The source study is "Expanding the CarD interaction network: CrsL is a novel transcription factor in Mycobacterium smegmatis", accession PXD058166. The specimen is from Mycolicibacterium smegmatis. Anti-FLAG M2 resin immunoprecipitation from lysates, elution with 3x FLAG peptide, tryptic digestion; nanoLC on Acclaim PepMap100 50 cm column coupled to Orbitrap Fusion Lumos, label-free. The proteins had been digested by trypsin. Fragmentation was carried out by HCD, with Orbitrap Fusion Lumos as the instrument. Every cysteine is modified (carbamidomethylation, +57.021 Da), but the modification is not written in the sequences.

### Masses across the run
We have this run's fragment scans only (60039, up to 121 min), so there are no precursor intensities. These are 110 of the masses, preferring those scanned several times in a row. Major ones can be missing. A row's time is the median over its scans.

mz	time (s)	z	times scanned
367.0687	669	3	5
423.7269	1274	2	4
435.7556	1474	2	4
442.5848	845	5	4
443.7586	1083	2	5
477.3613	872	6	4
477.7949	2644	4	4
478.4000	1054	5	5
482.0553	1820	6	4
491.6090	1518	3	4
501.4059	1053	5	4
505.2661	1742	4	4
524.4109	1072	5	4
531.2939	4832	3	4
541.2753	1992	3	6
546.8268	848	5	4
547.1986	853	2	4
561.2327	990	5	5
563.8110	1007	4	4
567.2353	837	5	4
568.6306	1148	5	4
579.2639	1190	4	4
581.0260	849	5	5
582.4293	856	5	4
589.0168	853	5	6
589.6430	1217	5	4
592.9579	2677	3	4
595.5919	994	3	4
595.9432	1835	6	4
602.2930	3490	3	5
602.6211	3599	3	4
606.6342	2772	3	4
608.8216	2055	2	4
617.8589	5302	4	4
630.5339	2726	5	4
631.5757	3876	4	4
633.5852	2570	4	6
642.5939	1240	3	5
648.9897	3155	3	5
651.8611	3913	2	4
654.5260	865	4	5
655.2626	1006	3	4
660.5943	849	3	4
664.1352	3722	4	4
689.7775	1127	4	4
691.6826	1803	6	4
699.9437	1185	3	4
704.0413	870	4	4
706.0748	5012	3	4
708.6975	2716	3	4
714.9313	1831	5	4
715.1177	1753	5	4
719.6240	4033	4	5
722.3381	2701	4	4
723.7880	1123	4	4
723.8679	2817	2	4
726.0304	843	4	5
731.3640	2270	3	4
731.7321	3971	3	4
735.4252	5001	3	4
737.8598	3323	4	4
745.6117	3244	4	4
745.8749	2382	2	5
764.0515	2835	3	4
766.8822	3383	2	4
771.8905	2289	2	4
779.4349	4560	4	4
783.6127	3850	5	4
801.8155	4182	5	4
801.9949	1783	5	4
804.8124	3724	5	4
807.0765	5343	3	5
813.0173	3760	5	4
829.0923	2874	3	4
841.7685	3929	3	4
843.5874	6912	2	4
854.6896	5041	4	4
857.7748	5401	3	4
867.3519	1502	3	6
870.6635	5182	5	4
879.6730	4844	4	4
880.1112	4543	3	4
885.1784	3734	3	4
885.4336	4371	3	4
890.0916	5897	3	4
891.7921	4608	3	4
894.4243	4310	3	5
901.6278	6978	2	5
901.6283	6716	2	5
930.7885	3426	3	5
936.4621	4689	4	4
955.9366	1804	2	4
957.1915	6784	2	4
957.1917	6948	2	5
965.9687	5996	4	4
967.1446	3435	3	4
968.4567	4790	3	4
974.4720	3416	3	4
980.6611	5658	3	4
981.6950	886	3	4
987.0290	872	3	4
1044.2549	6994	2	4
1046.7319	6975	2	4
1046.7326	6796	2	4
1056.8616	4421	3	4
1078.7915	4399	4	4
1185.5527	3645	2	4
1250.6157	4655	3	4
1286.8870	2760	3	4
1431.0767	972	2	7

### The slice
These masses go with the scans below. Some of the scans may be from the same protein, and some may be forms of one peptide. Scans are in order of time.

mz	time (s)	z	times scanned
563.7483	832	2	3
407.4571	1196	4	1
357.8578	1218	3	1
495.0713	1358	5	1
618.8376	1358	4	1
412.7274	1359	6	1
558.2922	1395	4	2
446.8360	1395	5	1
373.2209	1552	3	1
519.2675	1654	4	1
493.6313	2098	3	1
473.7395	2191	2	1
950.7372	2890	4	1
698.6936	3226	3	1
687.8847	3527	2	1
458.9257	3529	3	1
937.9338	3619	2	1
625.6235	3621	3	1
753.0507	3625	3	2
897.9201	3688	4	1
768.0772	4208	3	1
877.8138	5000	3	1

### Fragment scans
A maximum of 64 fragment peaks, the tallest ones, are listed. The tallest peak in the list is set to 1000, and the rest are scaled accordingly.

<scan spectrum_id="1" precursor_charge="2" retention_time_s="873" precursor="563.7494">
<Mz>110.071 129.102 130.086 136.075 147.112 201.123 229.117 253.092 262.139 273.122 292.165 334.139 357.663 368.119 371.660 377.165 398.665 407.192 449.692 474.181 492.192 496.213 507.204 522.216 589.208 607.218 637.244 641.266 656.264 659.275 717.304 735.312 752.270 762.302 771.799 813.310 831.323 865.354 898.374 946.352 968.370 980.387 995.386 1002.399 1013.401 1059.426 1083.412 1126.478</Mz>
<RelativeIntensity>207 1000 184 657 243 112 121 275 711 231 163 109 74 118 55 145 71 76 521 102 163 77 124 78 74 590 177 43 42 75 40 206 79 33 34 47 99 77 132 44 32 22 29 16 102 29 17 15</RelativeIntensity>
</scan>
Likeliest peptide: YGIDTAEDDK (speculative, 30%)
From: ESX-3 secretion system ATPase EccB3 (eccB3, A0QQ39), if the peptide is right
Peaks accounted for: 129.102: y1-H2O, 130.086: y1-NH3, 136.075: imm Y, 147.112: y1, 262.139: y2, 377.165: y3, 865.354: b8, 980.387: b9, 1126.478: precursor

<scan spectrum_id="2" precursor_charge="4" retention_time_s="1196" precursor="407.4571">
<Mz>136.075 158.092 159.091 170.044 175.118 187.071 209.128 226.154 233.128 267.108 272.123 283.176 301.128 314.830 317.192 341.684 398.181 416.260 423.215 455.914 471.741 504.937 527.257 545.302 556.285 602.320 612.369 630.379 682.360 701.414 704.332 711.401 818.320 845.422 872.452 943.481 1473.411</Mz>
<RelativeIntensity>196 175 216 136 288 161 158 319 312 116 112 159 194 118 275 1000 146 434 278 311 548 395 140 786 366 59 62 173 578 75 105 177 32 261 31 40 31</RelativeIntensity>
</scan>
Likeliest peptide: KPSWGEPYHEVAAR (firm, 99%)
From: Phosphoglycerate mutase (MSMEI_0944, I7G4H8)
Peaks accounted for: 136.075: imm Y, 158.092: y1-NH3, 159.091: imm W, 175.118: y1, 187.071: int GE, 209.128: b2-NH3, 226.154: b2, 267.108: int HE, 301.128: int YH, 314.830: y8+++, 317.192: y3, 341.684: y6++, 398.181: int PYH, 416.260: y4, 423.215: y7++, 471.741: y8++, 527.257: y9-H2O++, 545.302: y5, 556.285: b5, 682.360: y6, 845.422: y7

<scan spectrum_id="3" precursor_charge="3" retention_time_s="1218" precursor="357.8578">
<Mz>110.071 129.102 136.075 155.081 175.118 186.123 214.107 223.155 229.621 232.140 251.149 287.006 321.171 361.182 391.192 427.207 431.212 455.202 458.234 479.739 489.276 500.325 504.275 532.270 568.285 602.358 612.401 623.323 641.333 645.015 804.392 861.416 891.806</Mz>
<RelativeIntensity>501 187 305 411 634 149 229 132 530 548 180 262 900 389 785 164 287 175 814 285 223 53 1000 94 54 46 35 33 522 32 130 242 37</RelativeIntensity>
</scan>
Likeliest peptide: LPGYHLSER (firm, 99%)
From: Phosphoglycerate mutase (MSMEI_0944, I7G4H8)
Peaks accounted for: 110.071: imm H, 136.075: imm Y, 155.081: int PG, 175.118: y1, 223.155: int HL-CO, 251.149: int HL, 321.171: y5++, 391.192: y3, 431.212: y7++, 455.202: int PGYH, 479.739: y8++, 504.275: y4, 568.285: b5, 623.323: y5-H2O, 641.333: y5, 804.392: y6, 861.416: y7

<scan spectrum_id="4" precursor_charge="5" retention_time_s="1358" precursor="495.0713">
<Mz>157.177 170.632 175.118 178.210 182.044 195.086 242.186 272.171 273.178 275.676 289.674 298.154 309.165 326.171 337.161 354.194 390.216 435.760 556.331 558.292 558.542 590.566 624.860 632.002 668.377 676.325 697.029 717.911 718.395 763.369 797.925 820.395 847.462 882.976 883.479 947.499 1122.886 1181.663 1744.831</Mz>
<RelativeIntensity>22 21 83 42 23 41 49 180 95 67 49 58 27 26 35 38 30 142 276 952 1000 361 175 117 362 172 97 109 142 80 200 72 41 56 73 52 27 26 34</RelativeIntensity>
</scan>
Likeliest peptide: LKAAGHEAVCVSHQLPVETLRR (firm, 99%)
From: Phosphoglycerate mutase (MSMEI_0944, I7G4H8)
Peaks accounted for: 175.118: y1, 242.186: b2, 273.178: y4++, 289.674: b6++, 326.171: int PVE, 337.161: int AAGH, 354.194: b7++, 435.760: y7++, 556.331: y9++, 624.860: y10++, 632.002: y16+++, 668.377: y11++, 717.911: y12++, 797.925: y13++, 847.462: y14++, 882.976: y15++, 883.479: y15++ M+1, 947.499: y16++

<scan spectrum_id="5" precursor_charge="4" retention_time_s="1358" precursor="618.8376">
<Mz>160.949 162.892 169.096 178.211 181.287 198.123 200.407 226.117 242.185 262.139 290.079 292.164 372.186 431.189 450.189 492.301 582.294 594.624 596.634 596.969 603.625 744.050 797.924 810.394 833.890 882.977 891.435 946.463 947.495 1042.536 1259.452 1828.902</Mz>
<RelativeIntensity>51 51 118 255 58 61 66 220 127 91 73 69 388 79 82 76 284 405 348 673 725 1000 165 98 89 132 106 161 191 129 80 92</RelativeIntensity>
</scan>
Likeliest peptide: LKAAGHEAVCVSHQLPVETLRR as its M+1 isotope (tentative, 60%)
From: Phosphoglycerate mutase (MSMEI_0944, I7G4H8), if the peptide is right
Peaks accounted for: 242.185: b2, 492.301: y8++, 744.050: y20+++, 797.924: y13++, 882.977: y15++, 947.495: y16++

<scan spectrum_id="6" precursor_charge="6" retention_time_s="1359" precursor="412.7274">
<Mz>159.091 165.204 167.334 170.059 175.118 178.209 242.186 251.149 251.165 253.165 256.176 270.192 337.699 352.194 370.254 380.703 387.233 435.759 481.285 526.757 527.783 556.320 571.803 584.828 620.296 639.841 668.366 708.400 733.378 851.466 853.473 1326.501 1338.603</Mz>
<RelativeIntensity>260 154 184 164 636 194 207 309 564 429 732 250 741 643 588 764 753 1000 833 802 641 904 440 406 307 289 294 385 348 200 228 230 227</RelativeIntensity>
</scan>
Same neutral mass as scan 4, in a different charge state and at about the same time. The peaks in common include that scan's b2, y1 and y7++.
Likeliest peptide: LKAAGHEAVCVSHQLPVETLRR (good, 90%)
From: Phosphoglycerate mutase (MSMEI_0944, I7G4H8)
Peaks accounted for: 175.118: y1, 242.186: b2, 337.699: y5++, 380.703: b8-H2O++, 387.233: y6++, 435.759: y7++

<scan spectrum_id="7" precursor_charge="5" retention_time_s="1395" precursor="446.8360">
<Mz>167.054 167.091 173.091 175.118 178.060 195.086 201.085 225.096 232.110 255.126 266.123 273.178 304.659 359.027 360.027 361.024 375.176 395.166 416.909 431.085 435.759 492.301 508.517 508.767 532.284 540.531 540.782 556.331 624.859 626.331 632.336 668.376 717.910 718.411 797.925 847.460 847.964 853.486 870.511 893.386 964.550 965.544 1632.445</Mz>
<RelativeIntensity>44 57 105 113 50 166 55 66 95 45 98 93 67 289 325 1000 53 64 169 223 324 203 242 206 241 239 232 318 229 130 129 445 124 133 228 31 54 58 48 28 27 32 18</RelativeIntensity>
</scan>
Against scan 4, the neutral mass is about 241.18 Da lighter. Recurring here: scan 4's y4++, y7++, y9++, y10++, y11++, y12++, y13++ and y14++.
Likeliest peptide: AAGHEAVCVSHQLPVETLRR (firm, 99%)
From: Phosphoglycerate mutase (MSMEI_0944, I7G4H8)
Peaks accounted for: 175.118: y1, 266.123: int AGH, 273.178: y4++, 395.166: int AGHE, 416.909: y10+++, 435.759: y7++, 492.301: y8++, 532.284: y13+++, 556.331: y9++, 624.859: y10++, 668.376: y11++, 717.910: y12++, 718.411: y12++ M+1, 797.925: y13++, 847.460: y14++, 847.964: y14++ M+1, 853.486: y7-NH3, 870.511: y7

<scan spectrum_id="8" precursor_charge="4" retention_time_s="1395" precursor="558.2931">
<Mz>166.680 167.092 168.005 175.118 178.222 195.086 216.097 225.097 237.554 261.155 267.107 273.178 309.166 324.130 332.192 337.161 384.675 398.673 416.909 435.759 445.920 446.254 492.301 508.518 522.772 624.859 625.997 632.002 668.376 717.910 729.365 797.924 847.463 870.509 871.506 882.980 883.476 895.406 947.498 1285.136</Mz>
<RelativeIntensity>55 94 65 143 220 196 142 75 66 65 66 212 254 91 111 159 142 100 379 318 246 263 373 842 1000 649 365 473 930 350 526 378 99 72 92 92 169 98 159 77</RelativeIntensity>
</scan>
The same neutral mass as scan 7, at another charge and at about the same time. The peaks in common include scan 7's y7++, y8++, y10++, y10+++, y11++, y12++, y13++ and y14++.
Likeliest peptide: AAGHEAVCVSHQLPVETLRR (firm, 99%)
From: Phosphoglycerate mutase (MSMEI_0944, I7G4H8)
Peaks accounted for: 167.092: int GH-CO, 175.118: y1, 195.086: int GH, 225.097: int SH, 267.107: int HE, 273.178: y4++, 309.166: a4, 324.130: int GHE, 337.161: b4, 398.673: b8++, 416.909: y10+++, 435.759: y7++, 445.920: y11+++, 446.254: y11+++ M+1, 492.301: y8++, 508.518: y17++++, 522.772: y18++++, 624.859: y10++, 632.002: y16+++, 668.376: y11++, 717.910: y12++, 797.924: y13++, 847.463: y14++, 870.509: y7, 882.980: y15++, 883.476: y15++ M+1, 895.406: b9, 947.498: y16++

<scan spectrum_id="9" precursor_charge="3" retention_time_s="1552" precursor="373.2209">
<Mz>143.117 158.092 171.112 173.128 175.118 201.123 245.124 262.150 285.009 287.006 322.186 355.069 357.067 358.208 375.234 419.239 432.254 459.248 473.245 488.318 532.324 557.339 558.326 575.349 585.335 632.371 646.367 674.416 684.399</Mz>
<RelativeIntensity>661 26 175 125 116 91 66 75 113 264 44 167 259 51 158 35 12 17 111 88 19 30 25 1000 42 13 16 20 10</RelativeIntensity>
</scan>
Likeliest peptide: LAHLPLPNSR (good, 90%)
From: Phosphoglycerate mutase (MSMEI_0944, I7G4H8)
Peaks accounted for: 158.092: y1-NH3, 175.118: y1, 245.124: y2-NH3, 262.150: y2, 322.186: b3, 473.245: y4, 532.324: b5

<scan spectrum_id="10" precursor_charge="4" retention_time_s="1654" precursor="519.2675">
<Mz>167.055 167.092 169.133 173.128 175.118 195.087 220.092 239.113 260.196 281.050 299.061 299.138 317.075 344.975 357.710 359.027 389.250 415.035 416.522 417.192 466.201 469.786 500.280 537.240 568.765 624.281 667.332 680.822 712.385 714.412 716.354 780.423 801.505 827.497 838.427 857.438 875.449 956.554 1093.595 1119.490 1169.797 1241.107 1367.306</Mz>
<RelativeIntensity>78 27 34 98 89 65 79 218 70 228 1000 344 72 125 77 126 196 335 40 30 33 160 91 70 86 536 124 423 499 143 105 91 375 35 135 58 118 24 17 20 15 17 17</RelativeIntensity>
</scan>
Relative to scan 8, the neutral mass is about 156.10 Da lighter. Recurring here: that scan's y1. Shifted by that mass, divided by the ion's charge: scan 8's y7 to 714.412 (y6 here), y7++ to 357.710 (y6++ here).
Likeliest peptide: AAGHEAVCVSHQLPVETLR (good, 90%)
From: Phosphoglycerate mutase (MSMEI_0944, I7G4H8)
Peaks accounted for: 175.118: y1, 357.710: y6++, 389.250: y3, 416.522: b12+++, 466.201: b5, 500.280: y4-H2O, 537.240: b6, 624.281: b12++, 680.822: b13++, 714.412: y6, 827.497: y7, 1119.490: b11

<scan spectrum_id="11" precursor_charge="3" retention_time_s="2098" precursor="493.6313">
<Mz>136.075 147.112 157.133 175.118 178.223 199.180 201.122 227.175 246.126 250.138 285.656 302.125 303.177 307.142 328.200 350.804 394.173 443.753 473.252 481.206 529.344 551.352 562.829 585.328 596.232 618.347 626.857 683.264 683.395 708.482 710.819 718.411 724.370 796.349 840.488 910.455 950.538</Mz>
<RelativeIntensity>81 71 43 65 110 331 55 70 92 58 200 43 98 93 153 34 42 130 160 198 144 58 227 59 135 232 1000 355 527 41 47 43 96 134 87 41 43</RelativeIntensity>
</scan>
Likeliest peptide: LLQQRPVDLLGAR (firm, 99%)
From: Efflux ABC transporter, permease protein (MSMEG_2522, A0QVC1)
Peaks accounted for: 175.118: y1, 199.180: a2, 227.175: b2, 303.177: y3, 529.344: y5, 562.829: y10++, 618.347: y11-NH3++, 626.857: y11++, 683.395: y12++, 840.488: y8, 950.538: b8
Likely interfering peptide: CLKAPILSDSSCK [z=3] - 147.112: y1, 307.142: y2, 394.173: y3, 473.252: b4, 481.206: y4, 596.232: y5, 683.264: y6, 796.349: y7

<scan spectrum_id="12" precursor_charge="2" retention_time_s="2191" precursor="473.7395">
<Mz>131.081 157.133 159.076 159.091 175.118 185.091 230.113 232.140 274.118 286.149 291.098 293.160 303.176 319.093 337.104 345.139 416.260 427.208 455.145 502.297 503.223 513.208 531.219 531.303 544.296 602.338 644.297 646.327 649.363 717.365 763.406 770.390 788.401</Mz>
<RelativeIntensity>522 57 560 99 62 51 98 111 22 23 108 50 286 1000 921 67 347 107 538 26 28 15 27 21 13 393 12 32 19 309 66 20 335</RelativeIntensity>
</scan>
Likeliest peptide: SAADWLAGR (firm, 99%)
From: Phosphoglycerate mutase (MSMEI_0944, I7G4H8)
Peaks accounted for: 131.081: a2, 159.076: b2, 159.091: imm W, 175.118: y1, 230.113: b3, 232.140: y2, 286.149: y3-NH3, 293.160: y5-NH3++, 303.176: y3, 345.139: b4, 416.260: y4, 503.223: a5, 513.208: b5-H2O, 531.219: b5, 602.338: y5, 644.297: b6, 717.365: y6, 770.390: y7-H2O, 788.401: y7

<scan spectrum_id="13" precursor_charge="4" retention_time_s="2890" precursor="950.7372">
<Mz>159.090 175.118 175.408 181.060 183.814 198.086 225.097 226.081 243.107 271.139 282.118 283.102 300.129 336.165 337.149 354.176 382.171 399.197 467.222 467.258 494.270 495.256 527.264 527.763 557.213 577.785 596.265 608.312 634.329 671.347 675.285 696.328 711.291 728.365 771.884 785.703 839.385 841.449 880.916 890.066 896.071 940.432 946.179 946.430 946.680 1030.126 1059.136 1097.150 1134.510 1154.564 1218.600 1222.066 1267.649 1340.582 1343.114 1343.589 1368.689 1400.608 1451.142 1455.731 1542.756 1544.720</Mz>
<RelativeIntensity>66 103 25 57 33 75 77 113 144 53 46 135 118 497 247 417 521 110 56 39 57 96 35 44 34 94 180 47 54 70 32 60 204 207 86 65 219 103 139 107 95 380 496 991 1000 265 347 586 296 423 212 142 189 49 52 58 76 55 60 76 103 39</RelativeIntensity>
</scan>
Likeliest peptide: AVQTSSGVVHIGDAEVSLRGDDEIPAGQAVLGPDVANR (tentative, 60%)
From: Efflux ABC transporter, permease protein (MSMEG_2522, A0QVC1), if the peptide is right
Peaks accounted for: 175.118: y1, 671.347: y6, 728.365: y7, 841.449: y8, 1218.600: b24++

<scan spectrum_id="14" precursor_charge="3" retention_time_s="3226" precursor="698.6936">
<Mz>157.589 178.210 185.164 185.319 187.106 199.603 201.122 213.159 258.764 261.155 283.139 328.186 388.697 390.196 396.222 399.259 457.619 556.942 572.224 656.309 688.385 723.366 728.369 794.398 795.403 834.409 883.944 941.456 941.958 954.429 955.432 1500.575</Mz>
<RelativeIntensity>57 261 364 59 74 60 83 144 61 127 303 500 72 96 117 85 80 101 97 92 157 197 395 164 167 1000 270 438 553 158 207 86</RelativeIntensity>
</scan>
Likeliest peptide: LVDVPDLGYFATDRPYPR (good, 90%)
From: Carboxylic acid reductase (car, A0QWI7)
Peaks accounted for: 185.164: a2, 213.159: b2, 328.186: b3, 688.385: y5, 728.369: y12++, 834.409: y14++, 883.944: y15++, 941.456: y16++, 941.958: y16++ M+1

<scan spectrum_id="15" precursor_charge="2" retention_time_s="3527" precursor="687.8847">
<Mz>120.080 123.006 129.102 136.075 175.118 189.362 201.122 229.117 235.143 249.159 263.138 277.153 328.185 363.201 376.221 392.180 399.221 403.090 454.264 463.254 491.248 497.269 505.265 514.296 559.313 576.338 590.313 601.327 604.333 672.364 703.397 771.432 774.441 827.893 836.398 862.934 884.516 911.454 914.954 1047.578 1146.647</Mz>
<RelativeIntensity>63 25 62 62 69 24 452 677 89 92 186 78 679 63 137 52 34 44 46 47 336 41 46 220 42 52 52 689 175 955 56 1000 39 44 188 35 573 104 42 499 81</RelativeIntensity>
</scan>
Likeliest peptide: DIVYLVASPLER (firm, 99%)
From: Phosphoglycerate mutase (MSMEI_0944, I7G4H8)
Peaks accounted for: 136.075: imm Y, 175.118: y1, 201.122: a2, 229.117: b2, 235.143: int VY-CO, 249.159: int YL-CO, 263.138: int VY, 277.153: int YL, 328.185: b3, 376.221: int IVY, 463.254: a4, 491.248: b4, 497.269: y4-NH3, 514.296: y4, 576.338: a5, 601.327: y5, 604.333: b5, 672.364: y6, 703.397: b6, 771.432: y7, 774.441: b7, 884.516: y8, 1047.578: y9, 1146.647: y10

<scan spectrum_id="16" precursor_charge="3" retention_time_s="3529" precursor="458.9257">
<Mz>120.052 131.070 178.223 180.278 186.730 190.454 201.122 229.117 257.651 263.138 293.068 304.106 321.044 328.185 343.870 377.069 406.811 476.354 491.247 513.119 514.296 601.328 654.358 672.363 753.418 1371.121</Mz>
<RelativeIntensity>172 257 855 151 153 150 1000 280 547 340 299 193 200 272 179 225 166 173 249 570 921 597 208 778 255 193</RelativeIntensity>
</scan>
The same neutral mass as scan 15, in a different charge state and at about the same time. Recurring here: that scan's b2, b3, b4, y4, y5 and y6.
Likeliest peptide: DIVYLVASPLER (firm, 99%)
From: Phosphoglycerate mutase (MSMEI_0944, I7G4H8)
Peaks accounted for: 201.122: a2, 229.117: b2, 257.651: y4++, 263.138: int VY, 328.185: b3, 491.247: b4, 514.296: y4, 601.328: y5, 654.358: y6-H2O, 672.363: y6, 753.418: y7-H2O

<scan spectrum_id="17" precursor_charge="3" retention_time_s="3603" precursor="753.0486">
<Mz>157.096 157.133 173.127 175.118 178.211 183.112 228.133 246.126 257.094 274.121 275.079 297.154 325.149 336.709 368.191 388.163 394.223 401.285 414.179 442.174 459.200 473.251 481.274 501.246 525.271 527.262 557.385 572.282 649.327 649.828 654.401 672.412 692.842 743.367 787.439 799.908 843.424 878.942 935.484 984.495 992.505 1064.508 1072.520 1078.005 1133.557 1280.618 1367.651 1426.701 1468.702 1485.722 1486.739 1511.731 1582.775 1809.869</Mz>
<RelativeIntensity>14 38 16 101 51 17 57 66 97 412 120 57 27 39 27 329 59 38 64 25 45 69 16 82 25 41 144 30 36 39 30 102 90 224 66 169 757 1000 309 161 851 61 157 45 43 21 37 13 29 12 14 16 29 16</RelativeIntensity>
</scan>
Likeliest peptide: LCNLASITSFTFDDDRLIR (firm, 99%)
From: Phosphoglycerate mutase (MSMEI_0944, I7G4H8)
Peaks accounted for: 175.118: y1, 228.133: int NL, 246.126: a2, 274.121: b2, 275.079: int CN, 336.709: y5++, 388.163: b3, 394.223: y6++, 401.285: y3, 459.200: int CNLA, 473.251: a4, 501.246: b4, 525.271: y8++, 557.385: y4, 572.282: b5, 649.327: y10++, 649.828: y10++ M+1, 654.401: y5-H2O, 672.412: y5, 692.842: y11++, 743.367: y12++, 787.439: y6, 799.908: y13++, 843.424: y14++, 878.942: y15++, 935.484: y16++, 992.505: y17++, 1072.520: y18++, 1133.557: y9-NH3, 1280.618: y10-NH3, 1367.651: y11-NH3, 1468.702: y12-NH3, 1485.722: y12

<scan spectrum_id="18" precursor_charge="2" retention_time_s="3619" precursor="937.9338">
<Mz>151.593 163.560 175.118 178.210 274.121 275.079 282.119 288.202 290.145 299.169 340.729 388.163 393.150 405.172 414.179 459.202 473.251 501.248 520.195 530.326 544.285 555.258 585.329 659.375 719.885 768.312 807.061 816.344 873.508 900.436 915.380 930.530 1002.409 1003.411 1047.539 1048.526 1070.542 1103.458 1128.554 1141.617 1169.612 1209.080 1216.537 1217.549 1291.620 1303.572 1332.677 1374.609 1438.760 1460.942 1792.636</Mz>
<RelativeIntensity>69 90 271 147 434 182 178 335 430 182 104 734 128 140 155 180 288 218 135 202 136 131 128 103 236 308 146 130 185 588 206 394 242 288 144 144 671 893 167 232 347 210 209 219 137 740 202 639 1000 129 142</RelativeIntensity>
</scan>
Relative to scan 17, the neutral mass is about 382.27 Da lighter. The peaks in common include that scan's b2, b3, b4 and y1. Moved by the same mass: scan 17's y5 to 290.145 (y2 here), y6 to 405.172 (y3 here), y12 to 1103.458 (y9 here).
Likeliest peptide: LCNLASITSFTFDDDR (firm, 99%)
From: Phosphoglycerate mutase (MSMEI_0944, I7G4H8)
Peaks accounted for: 175.118: y1, 274.121: b2, 275.079: int CN, 290.145: y2, 299.169: int NLA, 388.163: b3, 405.172: y3, 459.202: int CNLA, 473.251: a4, 501.248: b4, 520.195: y4, 555.258: b5-NH3, 768.312: y6, 915.380: y7, 1002.409: y8, 1003.411: y8 M+1, 1103.458: y9, 1216.537: y10, 1217.549: y10 M+1, 1303.572: y11, 1374.609: y12

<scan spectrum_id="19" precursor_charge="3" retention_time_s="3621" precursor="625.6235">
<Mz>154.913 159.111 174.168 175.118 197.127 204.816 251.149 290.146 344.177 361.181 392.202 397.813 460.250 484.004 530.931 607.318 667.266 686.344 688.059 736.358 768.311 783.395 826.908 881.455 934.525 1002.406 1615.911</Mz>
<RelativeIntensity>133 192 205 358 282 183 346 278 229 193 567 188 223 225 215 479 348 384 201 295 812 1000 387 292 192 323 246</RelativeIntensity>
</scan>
The same neutral mass as scan 18, at another charge and at about the same time. Shared peaks include that scan's y1, y2, y6 and y8.
Likeliest peptide: LCNLASITSFTFDDDR (good, 90%)
From: Phosphoglycerate mutase (MSMEI_0944, I7G4H8)
Peaks accounted for: 175.118: y1, 290.146: y2, 667.266: y5, 768.311: y6, 1002.406: y8

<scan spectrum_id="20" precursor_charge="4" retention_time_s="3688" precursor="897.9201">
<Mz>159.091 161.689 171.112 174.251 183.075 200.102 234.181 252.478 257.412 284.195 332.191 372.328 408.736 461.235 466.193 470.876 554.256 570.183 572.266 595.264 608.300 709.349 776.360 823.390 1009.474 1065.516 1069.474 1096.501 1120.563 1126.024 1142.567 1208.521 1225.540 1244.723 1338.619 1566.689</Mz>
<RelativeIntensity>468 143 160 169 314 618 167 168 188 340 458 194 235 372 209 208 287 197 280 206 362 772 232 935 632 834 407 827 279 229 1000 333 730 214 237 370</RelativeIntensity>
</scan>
Likeliest peptide: AQETAAPIAESHGLSIDTDDDLIESWNTFEGQK (good, 90%)
From: Phosphoglycerate mutase (MSMEI_0944, I7G4H8)
Peaks accounted for: 159.091: imm W, 171.112: int GL, 183.075: b2-NH3, 200.102: b2, 332.191: y3, 461.235: y4, 554.256: b6-H2O, 572.266: b6, 608.300: y5, 709.349: y6, 823.390: y7, 1009.474: y8, 1069.474: b21++, 1096.501: y9, 1126.024: b22++, 1208.521: y10-NH3, 1225.540: y10, 1338.619: y11

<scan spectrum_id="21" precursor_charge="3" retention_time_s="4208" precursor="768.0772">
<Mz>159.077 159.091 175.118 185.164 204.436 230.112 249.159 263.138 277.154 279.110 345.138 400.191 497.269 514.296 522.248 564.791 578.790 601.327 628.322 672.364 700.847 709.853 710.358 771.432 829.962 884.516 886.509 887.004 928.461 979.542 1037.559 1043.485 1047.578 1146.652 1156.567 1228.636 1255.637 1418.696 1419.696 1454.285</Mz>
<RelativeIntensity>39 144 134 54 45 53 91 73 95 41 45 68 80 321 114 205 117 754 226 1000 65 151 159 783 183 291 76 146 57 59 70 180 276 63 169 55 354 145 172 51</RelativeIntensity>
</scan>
Compared with scan 16, the neutral mass is about 927.45 Da heavier. The peaks in common include that scan's y4, y5 and y6. Moved by the same mass: scan 16's b2 to 1156.567 (b11 here), b3 to 1255.637 (b12 here), b4 to 1418.696 (b13 here).
Likeliest peptide: SAADWLAGRDIVYLVASPLER (firm, 99%)
From: Phosphoglycerate mutase (MSMEI_0944, I7G4H8)
Peaks accounted for: 159.077: b2, 159.091: imm W, 175.118: y1, 230.112: b3, 249.159: int YL-CO, 263.138: int VY, 277.154: int YL, 345.138: b4, 400.191: int AGRD, 497.269: y4-NH3, 514.296: y4, 522.248: b10++, 578.790: b11++, 601.327: y5, 628.322: b12++, 672.364: y6, 700.847: b13-H2O++, 709.853: b13++, 710.358: b13++ M+1, 771.432: y7, 829.962: y15++, 884.516: y8, 886.509: y16++, 887.004: y16++ M+1, 928.461: b9, 979.542: y17++, 1043.485: b10, 1047.578: y9, 1146.652: y10, 1156.567: b11, 1255.637: b12, 1418.696: b13, 1419.696: b13 M+1

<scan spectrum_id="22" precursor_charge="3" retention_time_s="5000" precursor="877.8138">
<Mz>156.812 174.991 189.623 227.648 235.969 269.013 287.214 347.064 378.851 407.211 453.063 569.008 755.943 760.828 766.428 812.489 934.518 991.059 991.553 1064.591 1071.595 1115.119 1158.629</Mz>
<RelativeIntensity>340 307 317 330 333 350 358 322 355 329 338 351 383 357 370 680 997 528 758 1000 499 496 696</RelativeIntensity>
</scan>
Likeliest peptide: SDLSTFLEDLALVRPTQLNFVPR (good, 90%)
From: Carboxylic acid reductase (car, A0QWI7)
Peaks accounted for: 755.943: y13++, 812.489: y14++, 934.518: y16++, 991.059: y17++, 991.553: y17++ M+1, 1064.591: y18++, 1071.595: y9, 1115.119: y19++, 1158.629: y20++

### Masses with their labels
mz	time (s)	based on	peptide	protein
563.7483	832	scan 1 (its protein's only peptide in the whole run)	YGIDTAEDDK (only a guess)	eccB3, if the peptide is right (rests on one peptide)
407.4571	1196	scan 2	KPSWGEPYHEVAAR	Phosphoglycerate mutase (I7G4H8)
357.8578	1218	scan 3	LPGYHLSER	Phosphoglycerate mutase (I7G4H8)
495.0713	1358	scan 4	LKAAGHEAVCVSHQLPVETLRR	Phosphoglycerate mutase (I7G4H8)
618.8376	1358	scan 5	LKAAGHEAVCVSHQLPVETLRR as its M+1 isotope (uncertain)	Phosphoglycerate mutase (I7G4H8), if the peptide is right
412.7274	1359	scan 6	LKAAGHEAVCVSHQLPVETLRR	Phosphoglycerate mutase (I7G4H8)
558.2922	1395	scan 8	AAGHEAVCVSHQLPVETLRR	Phosphoglycerate mutase (I7G4H8)
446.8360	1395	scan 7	AAGHEAVCVSHQLPVETLRR	Phosphoglycerate mutase (I7G4H8)
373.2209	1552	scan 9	LAHLPLPNSR	Phosphoglycerate mutase (I7G4H8)
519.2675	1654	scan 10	AAGHEAVCVSHQLPVETLR	Phosphoglycerate mutase (I7G4H8)
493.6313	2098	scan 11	LLQQRPVDLLGAR	Efflux ABC transporter, permease protein (A0QVC1)
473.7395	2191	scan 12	SAADWLAGR	Phosphoglycerate mutase (I7G4H8)
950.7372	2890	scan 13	AVQTSSGVVHIGDAEVSLRGDDEIPAGQAVLGPDVANR (uncertain)	Efflux ABC transporter, permease protein (A0QVC1), if the peptide is right
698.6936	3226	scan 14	LVDVPDLGYFATDRPYPR	car
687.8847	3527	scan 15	DIVYLVASPLER	Phosphoglycerate mutase (I7G4H8)
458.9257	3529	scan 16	DIVYLVASPLER	Phosphoglycerate mutase (I7G4H8)
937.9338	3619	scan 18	LCNLASITSFTFDDDR	Phosphoglycerate mutase (I7G4H8)
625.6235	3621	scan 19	LCNLASITSFTFDDDR	Phosphoglycerate mutase (I7G4H8)
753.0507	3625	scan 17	LCNLASITSFTFDDDRLIR	Phosphoglycerate mutase (I7G4H8)
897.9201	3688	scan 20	AQETAAPIAESHGLSIDTDDDLIESWNTFEGQK	Phosphoglycerate mutase (I7G4H8)
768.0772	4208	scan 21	SAADWLAGRDIVYLVASPLER	Phosphoglycerate mutase (I7G4H8)
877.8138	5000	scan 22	SDLSTFLEDLALVRPTQLNFVPR	car

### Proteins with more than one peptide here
- Scans 2, 3, 4, 6, 7, 8, 9, 10, 12, 15, 16, 17, 18, 19, 20 and 21: 12 peptides of Phosphoglycerate mutase (MSMEI_0944, I7G4H8). These scans cover residues 24-32, 39-92, 114-127, 137-158 and 165-193 of its 202 residues. Scan 5 may belong here too.
- Scans 14 and 22: 2 peptides of Carboxylic acid reductase (car, A0QWI7). These scans cover residues 319-341 and 437-454 of its 1168 residues.